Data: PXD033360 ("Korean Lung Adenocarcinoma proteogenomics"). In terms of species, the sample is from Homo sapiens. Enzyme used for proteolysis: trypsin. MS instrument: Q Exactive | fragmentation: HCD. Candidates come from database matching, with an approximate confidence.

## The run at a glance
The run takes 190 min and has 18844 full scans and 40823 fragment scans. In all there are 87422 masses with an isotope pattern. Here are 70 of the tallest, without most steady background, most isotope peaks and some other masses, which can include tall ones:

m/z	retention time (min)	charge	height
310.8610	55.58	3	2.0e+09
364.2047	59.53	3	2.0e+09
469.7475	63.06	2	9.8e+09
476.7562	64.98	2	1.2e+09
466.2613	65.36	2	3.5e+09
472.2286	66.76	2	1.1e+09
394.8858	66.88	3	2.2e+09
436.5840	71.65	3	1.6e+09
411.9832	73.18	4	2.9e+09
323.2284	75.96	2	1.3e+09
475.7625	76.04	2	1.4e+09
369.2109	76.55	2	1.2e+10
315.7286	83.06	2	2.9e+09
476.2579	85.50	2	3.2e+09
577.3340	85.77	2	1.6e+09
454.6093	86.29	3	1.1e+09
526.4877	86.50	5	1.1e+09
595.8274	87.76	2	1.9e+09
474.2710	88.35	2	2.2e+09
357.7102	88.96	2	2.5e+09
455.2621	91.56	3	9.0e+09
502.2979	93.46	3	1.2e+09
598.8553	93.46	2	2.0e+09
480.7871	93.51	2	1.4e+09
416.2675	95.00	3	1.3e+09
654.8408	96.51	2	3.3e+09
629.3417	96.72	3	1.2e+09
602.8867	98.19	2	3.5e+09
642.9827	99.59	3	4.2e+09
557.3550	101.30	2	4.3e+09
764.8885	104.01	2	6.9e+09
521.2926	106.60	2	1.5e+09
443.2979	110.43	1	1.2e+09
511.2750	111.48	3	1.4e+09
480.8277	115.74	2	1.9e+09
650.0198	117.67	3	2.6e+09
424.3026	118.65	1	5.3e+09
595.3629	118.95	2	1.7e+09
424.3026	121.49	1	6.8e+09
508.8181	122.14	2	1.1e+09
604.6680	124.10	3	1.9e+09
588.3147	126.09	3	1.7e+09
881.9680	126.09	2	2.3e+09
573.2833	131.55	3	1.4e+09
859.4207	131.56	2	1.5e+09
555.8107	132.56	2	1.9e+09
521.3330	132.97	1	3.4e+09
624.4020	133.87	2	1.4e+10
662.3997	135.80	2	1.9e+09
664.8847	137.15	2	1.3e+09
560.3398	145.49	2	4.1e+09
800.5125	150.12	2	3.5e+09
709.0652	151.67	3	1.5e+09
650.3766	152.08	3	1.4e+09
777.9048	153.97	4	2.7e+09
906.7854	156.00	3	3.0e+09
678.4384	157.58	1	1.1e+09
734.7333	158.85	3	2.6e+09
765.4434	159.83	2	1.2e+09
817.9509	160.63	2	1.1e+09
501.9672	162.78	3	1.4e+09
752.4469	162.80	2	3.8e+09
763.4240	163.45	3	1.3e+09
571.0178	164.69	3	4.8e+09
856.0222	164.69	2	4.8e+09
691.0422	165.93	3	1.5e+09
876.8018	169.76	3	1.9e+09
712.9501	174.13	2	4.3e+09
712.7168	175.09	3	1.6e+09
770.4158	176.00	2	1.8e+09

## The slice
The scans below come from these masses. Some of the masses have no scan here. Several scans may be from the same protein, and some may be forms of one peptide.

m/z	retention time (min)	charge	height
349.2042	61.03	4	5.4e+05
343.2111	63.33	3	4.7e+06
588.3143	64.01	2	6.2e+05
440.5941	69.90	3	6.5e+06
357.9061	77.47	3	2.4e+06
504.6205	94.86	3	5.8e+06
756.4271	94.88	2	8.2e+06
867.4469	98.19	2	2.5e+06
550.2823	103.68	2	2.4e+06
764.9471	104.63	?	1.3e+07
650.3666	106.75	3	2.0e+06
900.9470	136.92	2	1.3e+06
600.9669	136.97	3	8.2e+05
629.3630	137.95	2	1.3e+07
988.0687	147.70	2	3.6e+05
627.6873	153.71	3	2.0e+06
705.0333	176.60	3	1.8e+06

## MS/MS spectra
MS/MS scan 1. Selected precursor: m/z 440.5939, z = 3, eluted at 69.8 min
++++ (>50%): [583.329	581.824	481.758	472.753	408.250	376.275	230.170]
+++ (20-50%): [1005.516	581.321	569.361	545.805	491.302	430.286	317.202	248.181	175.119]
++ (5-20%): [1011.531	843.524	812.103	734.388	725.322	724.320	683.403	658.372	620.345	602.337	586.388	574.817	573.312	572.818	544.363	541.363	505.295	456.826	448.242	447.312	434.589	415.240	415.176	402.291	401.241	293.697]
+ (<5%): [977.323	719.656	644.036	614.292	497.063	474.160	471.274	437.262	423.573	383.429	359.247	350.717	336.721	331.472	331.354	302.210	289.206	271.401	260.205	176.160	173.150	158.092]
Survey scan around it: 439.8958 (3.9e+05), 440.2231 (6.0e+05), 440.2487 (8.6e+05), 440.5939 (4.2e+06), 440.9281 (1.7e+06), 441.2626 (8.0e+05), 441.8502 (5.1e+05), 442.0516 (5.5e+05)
Candidate: [TMT6plex]-SIRNEDK[TMT6plex] (high, 98%)
Peak labels:
ion	m/z
tag ion	230.170
y1+	376.275
b6++	472.753
b2+	430.286
b1+	317.202
y2+	491.302
b3-NH3+	569.361
b4-NH3+	683.403
y4+	734.388
a2+	402.291
b3++	293.697
y3+	620.345
prec-H2O+++	434.589
y3-H2O+	602.337
b5++	415.240
b3+	586.388
y1-NH3+	359.247
a1+	289.206
b4++	350.717

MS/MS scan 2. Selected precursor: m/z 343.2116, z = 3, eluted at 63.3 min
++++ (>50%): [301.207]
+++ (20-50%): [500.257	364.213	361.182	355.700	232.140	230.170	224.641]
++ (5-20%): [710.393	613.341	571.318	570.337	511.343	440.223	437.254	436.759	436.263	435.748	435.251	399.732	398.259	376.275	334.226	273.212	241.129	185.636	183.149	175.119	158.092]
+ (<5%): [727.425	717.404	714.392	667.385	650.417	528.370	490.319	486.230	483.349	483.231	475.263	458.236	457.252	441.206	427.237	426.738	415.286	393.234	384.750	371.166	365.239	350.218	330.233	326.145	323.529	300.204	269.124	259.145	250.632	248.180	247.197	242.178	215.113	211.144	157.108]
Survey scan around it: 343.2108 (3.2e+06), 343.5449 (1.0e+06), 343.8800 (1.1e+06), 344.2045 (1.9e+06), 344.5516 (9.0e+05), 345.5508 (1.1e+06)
Candidate: [TMT6plex]-APIREGR (high, 99%)
Peak labels:
ion	m/z
b1+	301.207
tag ion	230.170
y6++	364.213
y2+	232.140
y3+	361.182
y6-NH3++	355.700
y4-NH3+	500.257
y1+	175.119
a1+	273.212
internal PI-CO	183.149
y5-NH3+	613.341
y6-NH3+	710.393
b2+	398.259
y1-NH3+	158.092
b3+	511.343
b4++	334.226
y4-NH3++	250.632
a3+	483.349
internal PI	211.144
b4-NH3+	650.417
y4++	259.145
y2-NH3+	215.113
y6+	727.425
y1-H2O+	157.108

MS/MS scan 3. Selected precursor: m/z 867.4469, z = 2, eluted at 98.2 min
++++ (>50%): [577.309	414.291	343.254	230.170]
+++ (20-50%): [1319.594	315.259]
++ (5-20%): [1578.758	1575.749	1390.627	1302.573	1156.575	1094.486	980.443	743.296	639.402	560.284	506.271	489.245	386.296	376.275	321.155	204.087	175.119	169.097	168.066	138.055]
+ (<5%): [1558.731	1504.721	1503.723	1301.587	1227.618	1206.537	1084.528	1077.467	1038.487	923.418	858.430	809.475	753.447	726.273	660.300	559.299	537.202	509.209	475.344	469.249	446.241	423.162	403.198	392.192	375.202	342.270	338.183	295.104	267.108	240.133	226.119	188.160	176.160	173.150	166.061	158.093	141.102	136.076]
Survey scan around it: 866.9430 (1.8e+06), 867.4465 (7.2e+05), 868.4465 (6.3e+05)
Candidate: [TMT6plex]-LAPQNGGSSDAPAYR at M+1 (high, 99%)
Peak labels:
ion	m/z
y5+	577.309
b1+	343.254
tag ion	230.170
b2+	414.291
y13+	1319.594
a1+	315.259
y1+	175.119
b10+	1156.575
a2+	386.296
y4+	506.271
y4-NH3+	489.245
y14+	1390.627
y10+	980.443
y2-NH3+	321.155
internal AP	169.097
y11+	1094.486
b4+	639.402
y5-NH3+	560.284
y13-NH3+	1302.573
b5+	753.447
b11+	1227.618
internal PQ	226.119
y2+	338.183
y13++	660.300
y9+	923.418
internal AP-CO	141.102
prec-NH3++	858.430
y11-NH3+	1077.467
y3-NH3+	392.192
internal APA	240.133
Imm-Y	136.076
y13-H2O+	1301.587
internal APAY	403.198
y1-NH3+	158.093

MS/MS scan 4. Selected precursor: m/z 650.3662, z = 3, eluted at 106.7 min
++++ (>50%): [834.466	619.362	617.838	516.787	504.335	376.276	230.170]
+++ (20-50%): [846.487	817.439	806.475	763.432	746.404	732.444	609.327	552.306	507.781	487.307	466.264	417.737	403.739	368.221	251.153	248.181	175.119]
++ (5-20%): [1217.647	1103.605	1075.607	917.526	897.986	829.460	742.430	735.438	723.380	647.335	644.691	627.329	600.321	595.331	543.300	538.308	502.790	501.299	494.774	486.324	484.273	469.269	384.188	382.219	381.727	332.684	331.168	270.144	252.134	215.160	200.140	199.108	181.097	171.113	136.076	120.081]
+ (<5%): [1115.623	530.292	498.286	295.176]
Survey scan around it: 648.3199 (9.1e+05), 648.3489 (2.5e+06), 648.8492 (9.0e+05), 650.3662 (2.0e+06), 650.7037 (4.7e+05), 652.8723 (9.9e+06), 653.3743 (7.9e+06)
Candidate: [TMT6plex]-RDYVAPTANLDQK[TMT6plex] (high, 99%)
Peak labels:
ion	m/z
tag ion	230.170
y2+	504.335
y1+	376.276
y3+	619.362
b7++	516.787
b5+	834.466
b5++	417.737
b9++	609.327
b6++	466.264
b2++	251.153
b5-NH3+	817.439
b7-H2O++	507.781
y2-NH3+	487.307
y4+	732.444
a5+	806.475
b8++	552.306
b4-NH3+	746.404
b4+	763.432
y5+	846.487
b9+	1217.647
b11++	723.380
a4+	735.438
internal VA	171.113
a8+	1075.607
b4++	382.219
b2+	501.299
b3-NH3+	647.335
internal PTAN	384.188
y6+	917.526
b2-NH3+	484.273
internal PT-H2O	181.097
Imm-Y	136.076
b3++	332.684
b8-H2O++	543.300
y5-NH3+	829.460
internal APT-H2O	252.134
b8+	1103.605
b9-H2O++	600.321
prec-NH3+++	644.691
internal PT	199.108
internal APT	270.144
y2-H2O+	486.324
y8+	1115.623

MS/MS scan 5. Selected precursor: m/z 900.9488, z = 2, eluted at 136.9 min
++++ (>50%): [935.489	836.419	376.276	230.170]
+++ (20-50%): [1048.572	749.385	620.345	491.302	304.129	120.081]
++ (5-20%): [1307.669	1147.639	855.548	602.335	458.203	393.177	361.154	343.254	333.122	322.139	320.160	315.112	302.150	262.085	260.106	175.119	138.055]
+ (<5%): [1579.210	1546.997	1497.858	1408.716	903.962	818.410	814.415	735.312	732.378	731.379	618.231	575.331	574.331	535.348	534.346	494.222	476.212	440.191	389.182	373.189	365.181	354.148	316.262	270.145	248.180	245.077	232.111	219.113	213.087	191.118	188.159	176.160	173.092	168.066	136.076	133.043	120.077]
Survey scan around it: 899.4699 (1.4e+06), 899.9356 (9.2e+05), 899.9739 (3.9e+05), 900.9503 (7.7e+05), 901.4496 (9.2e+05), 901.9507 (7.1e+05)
Candidate: SSFATC[Carbamidomethyl]VLVSEEDK[TMT6plex] (high, 99%)
Peak labels:
ion	m/z
y5+	836.419
y1+	376.276
tag ion	230.170
y6+	935.489
y7+	1048.572
Imm-F	120.081
b3-H2O+	304.129
y3+	620.345
y4+	749.385
y2+	491.302
b3+	322.139
y8+	1147.639
internal TC[Carbamidomethyl]	262.085
internal TC[Carbamidomethyl]V	361.154
b4+	393.177
internal C[Carbamidomethyl]V	260.106
y9+	1307.669
internal FAT	320.160
internal FAT-H2O	302.150
internal ATC[Carbamidomethyl]	333.122
internal ATC[Carbamidomethyl]-H2O	315.112
y3-H2O+	602.335
b7-H2O+	735.312
b5-H2O+	476.212
y10+	1408.716
internal C[Carbamidomethyl]V-CO	232.111
y5-H2O+	818.410
y4-H2O+	731.379
internal FA-CO	191.118
Imm-C(cam)	133.043
internal ED	245.077
internal FA	219.113
b5+	494.222
a4+	365.181
internal C[Carbamidomethyl]VL	373.189
internal AT	173.092

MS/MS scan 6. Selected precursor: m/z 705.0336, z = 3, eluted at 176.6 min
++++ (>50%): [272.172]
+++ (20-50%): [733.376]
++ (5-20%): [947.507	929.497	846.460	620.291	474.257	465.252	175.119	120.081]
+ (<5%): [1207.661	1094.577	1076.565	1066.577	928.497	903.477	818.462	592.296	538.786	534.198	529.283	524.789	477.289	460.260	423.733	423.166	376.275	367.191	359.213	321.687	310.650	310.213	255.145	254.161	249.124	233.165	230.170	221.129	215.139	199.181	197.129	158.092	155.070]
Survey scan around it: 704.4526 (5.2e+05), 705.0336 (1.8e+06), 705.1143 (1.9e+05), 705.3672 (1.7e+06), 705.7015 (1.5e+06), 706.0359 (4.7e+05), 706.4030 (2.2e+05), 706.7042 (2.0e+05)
Candidate: [TMT6plex]-ETC[Carbamidomethyl]LITFLLAGIEC[Trioxidation]PR (fairly high, 90%)
Peak labels:
ion	m/z
y2+	272.172
b4+	733.376
b6-H2O+	929.497
Imm-F	120.081
b3+	620.291
y1+	175.119
b6+	947.507
b5+	846.460
b7+	1094.577
y2-NH3+	255.145
b7-H2O+	1076.565
internal IT-H2O	197.129
tag ion	230.170
y2-H2O+	254.161
b2+	460.260
y3+	423.166
internal TF-CO	221.129
a3+	592.296
internal TF	249.124
b1+	359.213
b8+	1207.661
y1-NH3+	158.092
a5+	818.462
a7+	1066.577
internal IT	215.139
y4-H2O+	534.198

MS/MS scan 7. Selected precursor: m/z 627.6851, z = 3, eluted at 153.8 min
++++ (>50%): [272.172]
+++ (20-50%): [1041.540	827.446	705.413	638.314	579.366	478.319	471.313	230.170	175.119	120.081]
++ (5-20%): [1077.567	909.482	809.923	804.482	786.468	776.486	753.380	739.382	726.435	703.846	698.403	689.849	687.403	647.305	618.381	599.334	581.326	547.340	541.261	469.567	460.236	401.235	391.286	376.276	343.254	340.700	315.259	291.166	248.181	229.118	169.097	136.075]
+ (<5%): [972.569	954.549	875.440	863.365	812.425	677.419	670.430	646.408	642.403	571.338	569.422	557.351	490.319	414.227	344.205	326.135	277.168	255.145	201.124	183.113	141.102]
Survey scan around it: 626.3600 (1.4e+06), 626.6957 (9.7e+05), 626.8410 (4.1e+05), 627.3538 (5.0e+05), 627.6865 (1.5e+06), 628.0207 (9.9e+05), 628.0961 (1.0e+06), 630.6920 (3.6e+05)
Candidate: [TMT6plex]-IQFSVPAPPSQLDPR (high, 99%)
Peak labels:
ion	m/z
y2+	272.172
internal PPSQLD	638.314
b4+	705.413
tag ion	230.170
b2+	471.313
Imm-F	120.081
y1+	175.119
b4-H2O+	687.403
b1+	343.254
b5+	804.482
b3+	618.381
internal PSQLD	541.261
b5-H2O+	786.468
a5+	776.486
a1+	315.259
y8+	909.482
y10+	1077.567
b7+	972.569
y7+	812.425
a4+	677.419
y2-NH3+	255.145

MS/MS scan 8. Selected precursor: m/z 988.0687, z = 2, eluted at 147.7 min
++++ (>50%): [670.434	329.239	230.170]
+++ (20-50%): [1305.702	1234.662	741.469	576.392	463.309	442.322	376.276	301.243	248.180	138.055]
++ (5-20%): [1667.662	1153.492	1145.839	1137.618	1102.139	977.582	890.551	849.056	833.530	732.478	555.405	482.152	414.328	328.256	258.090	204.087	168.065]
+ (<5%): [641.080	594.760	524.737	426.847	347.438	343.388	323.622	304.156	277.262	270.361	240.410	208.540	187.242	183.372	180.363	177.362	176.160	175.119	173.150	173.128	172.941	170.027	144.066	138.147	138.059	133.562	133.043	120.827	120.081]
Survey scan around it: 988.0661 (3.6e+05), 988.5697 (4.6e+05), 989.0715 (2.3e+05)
Candidate: [TMT6plex]-VLLDAPC[Carbamidomethyl]SGTGVISK[TMT6plex] (high, 99%)
Peak labels:
ion	m/z
b4+	670.434
tag ion	230.170
b1+	329.239
b5+	741.469
b2+	442.322
a1+	301.243
y1+	376.276
y10+	1234.662
y2+	463.309
y3+	576.392
y11+	1305.702
b3+	555.405
y7+	890.551
y9+	1137.618
y5+	732.478
y6+	833.530
y8+	977.582
a2+	414.328
internal PC[Carbamidomethyl]	258.090
Imm-C(cam)	133.043

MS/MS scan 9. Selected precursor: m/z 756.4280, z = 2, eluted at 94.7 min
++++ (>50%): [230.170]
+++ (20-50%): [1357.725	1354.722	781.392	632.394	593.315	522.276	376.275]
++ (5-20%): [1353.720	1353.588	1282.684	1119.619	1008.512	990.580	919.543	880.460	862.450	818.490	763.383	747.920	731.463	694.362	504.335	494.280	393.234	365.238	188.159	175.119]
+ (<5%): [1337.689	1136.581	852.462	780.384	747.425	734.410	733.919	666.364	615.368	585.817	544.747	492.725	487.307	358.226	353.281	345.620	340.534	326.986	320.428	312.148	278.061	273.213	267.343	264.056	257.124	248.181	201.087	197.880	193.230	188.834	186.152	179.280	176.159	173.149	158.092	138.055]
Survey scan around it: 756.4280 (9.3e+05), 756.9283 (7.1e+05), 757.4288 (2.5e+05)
Candidate: [TMT6plex]-YEATSVQQK[TMT6plex] (high, 99%)
Peak labels:
ion	m/z
tag ion	230.170
b2+	522.276
b5+	781.392
y1+	376.275
y3+	632.394
b3+	593.315
b4+	694.362
y2+	504.335
b1+	393.234
b7+	1008.512
y5+	818.490
b6+	880.460
y7+	990.580
a2+	494.280
y4+	731.463
a1+	365.238
y6+	919.543
y8+	1119.619
b5-H2O+	763.383
b6-H2O+	862.450
prec-NH3++	747.920
y2-NH3+	487.307
y3-NH3+	615.368
b8+	1136.581
a4+	666.364
a6+	852.462
prec-H2O++	747.425
internal EA	201.087
internal QQ	257.124

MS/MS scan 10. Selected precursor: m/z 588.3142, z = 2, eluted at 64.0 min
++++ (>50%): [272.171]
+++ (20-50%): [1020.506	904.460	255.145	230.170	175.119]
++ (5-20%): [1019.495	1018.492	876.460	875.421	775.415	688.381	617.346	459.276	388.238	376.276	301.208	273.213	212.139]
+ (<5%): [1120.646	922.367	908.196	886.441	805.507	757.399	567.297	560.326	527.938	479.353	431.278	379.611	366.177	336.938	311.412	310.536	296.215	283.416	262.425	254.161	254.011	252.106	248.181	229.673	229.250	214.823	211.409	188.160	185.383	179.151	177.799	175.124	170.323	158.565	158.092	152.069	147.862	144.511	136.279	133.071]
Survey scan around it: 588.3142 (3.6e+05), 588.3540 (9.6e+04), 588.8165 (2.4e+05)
Candidate: [TMT6plex]-ASATGASEPR (high, 99%)
Peak labels:
ion	m/z
y2+	272.171
tag ion	230.170
y2-NH3+	255.145
y1+	175.119
b8+	904.460
a8+	876.460
b6+	688.381
b7+	775.415
b5+	617.346
y9+	875.421
b2+	388.238
b1+	301.208
b3+	459.276
a1+	273.213
y1-NH3+	158.092
b8-H2O+	886.441
b4+	560.326
y2-H2O+	254.161
b7-H2O+	757.399
a3+	431.278

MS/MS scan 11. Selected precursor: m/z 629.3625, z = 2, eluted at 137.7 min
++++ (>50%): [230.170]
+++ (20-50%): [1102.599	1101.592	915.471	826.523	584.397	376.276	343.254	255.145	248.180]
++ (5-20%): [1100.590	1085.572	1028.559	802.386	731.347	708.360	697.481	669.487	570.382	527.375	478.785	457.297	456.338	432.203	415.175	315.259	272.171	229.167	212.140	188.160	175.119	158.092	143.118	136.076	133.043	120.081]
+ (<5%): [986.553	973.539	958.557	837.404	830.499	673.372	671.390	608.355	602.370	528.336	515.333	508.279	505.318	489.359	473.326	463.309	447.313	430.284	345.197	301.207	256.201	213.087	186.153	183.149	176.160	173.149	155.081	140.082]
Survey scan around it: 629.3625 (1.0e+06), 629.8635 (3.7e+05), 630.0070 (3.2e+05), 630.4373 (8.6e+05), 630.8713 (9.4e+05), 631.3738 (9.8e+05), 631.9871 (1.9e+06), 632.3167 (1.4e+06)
Candidate: [TMT6plex]-LLAGIEC[Carbamidomethyl]PR (high, 99%)
Peak labels:
ion	m/z
tag ion	230.170
b1+	343.254
y2-NH3+	255.145
b4+	584.397
y8+	915.471
b6+	826.523
a1+	315.259
y7+	802.386
y1+	175.119
y3+	432.203
b2+	456.338
b5+	697.481
y2+	272.171
y3-NH3+	415.175
b3+	527.375
y6+	731.347
y1-NH3+	158.092
a5+	669.487
Imm-C(cam)	133.043
a7+	958.557
b7+	986.553

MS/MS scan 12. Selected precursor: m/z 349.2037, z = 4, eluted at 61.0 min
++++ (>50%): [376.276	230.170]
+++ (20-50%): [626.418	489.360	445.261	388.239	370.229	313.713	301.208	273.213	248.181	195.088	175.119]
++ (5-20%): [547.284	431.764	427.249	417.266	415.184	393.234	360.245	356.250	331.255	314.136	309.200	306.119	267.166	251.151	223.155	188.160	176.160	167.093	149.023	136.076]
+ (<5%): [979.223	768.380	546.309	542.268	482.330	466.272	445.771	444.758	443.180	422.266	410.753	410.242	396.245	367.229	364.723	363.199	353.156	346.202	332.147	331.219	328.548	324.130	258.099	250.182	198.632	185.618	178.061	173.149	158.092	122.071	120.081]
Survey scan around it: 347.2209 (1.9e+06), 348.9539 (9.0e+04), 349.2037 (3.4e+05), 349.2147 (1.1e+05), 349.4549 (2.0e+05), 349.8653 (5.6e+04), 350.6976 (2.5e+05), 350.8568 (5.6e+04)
Candidate: [TMT6plex]-ASGEGHHLK[TMT6plex] (high, 99%)
Peak labels:
ion	m/z
tag ion	230.170
y1+	376.276
y2+	489.360
b1+	301.208
b2+	388.239
b3+	445.261
y3++	313.713
b2-H2O+	370.229
a1+	273.213
y3+	626.418
internal GH	195.088
a2+	360.245
internal GH-CO	167.093
b3-H2O+	427.249
a3+	417.266
internal HL-CO	223.155
internal HL	251.151
internal EGH-H2O	306.119
y6-H2O++	466.272
internal GHH	332.147
internal EGH	324.130
y5++	410.753
b6+	768.380

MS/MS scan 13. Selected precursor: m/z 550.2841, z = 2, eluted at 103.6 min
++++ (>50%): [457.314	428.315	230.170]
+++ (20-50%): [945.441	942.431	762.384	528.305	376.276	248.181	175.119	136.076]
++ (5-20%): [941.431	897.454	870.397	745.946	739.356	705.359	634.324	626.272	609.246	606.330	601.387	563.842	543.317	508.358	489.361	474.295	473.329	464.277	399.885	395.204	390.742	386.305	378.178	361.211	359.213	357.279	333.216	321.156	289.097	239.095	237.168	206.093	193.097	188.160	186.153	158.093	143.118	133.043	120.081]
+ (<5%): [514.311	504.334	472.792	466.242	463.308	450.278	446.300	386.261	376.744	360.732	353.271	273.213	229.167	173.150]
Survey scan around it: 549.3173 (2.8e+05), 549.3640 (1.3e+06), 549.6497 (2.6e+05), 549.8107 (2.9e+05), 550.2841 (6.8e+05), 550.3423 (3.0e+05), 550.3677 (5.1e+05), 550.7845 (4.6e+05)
Candidate: [TMT6plex]-MIC[Carbamidomethyl]AGYR (medium, 80%); alternatively [TMT6plex]-MLC[Carbamidomethyl]AGYR (very low, 20%)
I/L variants: identical fragment masses.
Peak labels, taking the likeliest candidate:
ion	m/z
tag ion	230.170
Imm-Y	136.076
y1+	175.119
b5+	762.384
b1+	361.211
b2+	474.295
b3+	634.324
a1+	333.216
y1-NH3+	158.093
b4+	705.359
y6+	739.356
Imm-C(cam)	133.043
y5+	626.272
internal C[Carbamidomethyl]AG	289.097
a3+	606.330
y5-NH3+	609.246
y3-NH3+	378.178
y3+	395.204
y2-NH3+	321.156
a2+	446.300
y4+	466.242

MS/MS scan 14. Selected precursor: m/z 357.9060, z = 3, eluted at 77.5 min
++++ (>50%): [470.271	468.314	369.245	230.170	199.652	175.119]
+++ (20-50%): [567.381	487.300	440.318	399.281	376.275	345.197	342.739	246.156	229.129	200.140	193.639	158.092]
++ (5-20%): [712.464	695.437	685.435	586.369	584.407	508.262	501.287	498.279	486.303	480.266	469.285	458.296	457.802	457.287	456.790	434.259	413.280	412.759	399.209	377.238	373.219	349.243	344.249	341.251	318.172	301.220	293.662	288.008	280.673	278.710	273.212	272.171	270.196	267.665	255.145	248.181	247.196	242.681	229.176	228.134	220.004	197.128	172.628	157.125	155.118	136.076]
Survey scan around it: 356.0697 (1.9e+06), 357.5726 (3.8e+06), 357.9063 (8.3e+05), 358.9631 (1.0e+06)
Candidate: [TMT6plex]-RVVQLAR at M+1 (high, 99%)
Peak labels:
ion	m/z
y1+	175.119
tag ion	230.170
b2-NH3+	468.314
y4-NH3+	470.271
y4+	487.300
y2+	246.156
y1-NH3+	158.092
b1++	193.639
y2-NH3+	229.129
b3-NH3+	567.381
y5+	586.369
y6+	685.435
b5++	413.280
b4+	712.464
y4-H2O+	469.285
b3+	584.407
b4-NH3+	695.437

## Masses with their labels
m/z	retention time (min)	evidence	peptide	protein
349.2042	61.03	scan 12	[TMT6plex]-ASGEGHHLK[TMT6plex]	PPP1R1B
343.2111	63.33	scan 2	[TMT6plex]-APIREGR	TOR1AIP1
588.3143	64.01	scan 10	[TMT6plex]-ASATGASEPR	SBNO1 (or a close relative)
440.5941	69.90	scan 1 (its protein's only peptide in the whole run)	[TMT6plex]-SIRNEDK[TMT6plex]	DNAJB1 (rests on one peptide)
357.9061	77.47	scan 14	[TMT6plex]-RVVQLAR at M+1	SBNO1
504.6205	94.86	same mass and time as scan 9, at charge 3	[TMT6plex]-YEATSVQQK[TMT6plex]	TOR1AIP1
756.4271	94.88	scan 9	[TMT6plex]-YEATSVQQK[TMT6plex]	TOR1AIP1
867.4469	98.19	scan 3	[TMT6plex]-LAPQNGGSSDAPAYR at M+1	TOR1AIP1
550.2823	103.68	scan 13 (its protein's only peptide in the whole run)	[TMT6plex]-MIC[Carbamidomethyl]AGYR (I or L uncertain)	F11 (or a close relative) (rests on one peptide)
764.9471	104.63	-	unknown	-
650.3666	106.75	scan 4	[TMT6plex]-RDYVAPTANLDQK[TMT6plex]	SND1
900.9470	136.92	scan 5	SSFATC[Carbamidomethyl]VLVSEEDK[TMT6plex]	FBP1
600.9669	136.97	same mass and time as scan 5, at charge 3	SSFATC[Carbamidomethyl]VLVSEEDK[TMT6plex]	FBP1
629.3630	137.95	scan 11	[TMT6plex]-LLAGIEC[Carbamidomethyl]PR	SND1
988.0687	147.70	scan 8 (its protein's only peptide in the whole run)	[TMT6plex]-VLLDAPC[Carbamidomethyl]SGTGVISK[TMT6plex]	NOP2 (rests on one peptide)
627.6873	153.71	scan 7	[TMT6plex]-IQFSVPAPPSQLDPR	PPP1R1B
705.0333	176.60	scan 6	[TMT6plex]-ETC[Carbamidomethyl]LITFLLAGIEC[Trioxidation]PR	SND1

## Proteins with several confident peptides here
- Scans 2, 3 and 9: 3 peptides of Torsin-1A-interacting protein 1 (TOR1AIP1, Q5JTV8). These scans cover residues 23-29, 32-46 and 203-211 of its 583 residues.
- Scans 4, 6 and 11: 3 peptides of Staphylococcal nuclease domain-containing protein 1 (SND1, Q7KZF4). These scans cover residues 327-339 and 547-562 of its 910 residues.
- Scans 7 and 12: 2 peptides of Protein phosphatase 1 regulatory subunit 1B (PPP1R1B, Q9UD71). These scans cover residues 9-23 and 57-65 of its 204 residues.
- Scans 10 and 14: 2 peptides of Protein strawberry notch homolog 1 (SBNO1, A3KN83). These scans cover residues 474-483 and 612-618 of its 1393 residues. 1 of the peptides could also come from a close relative.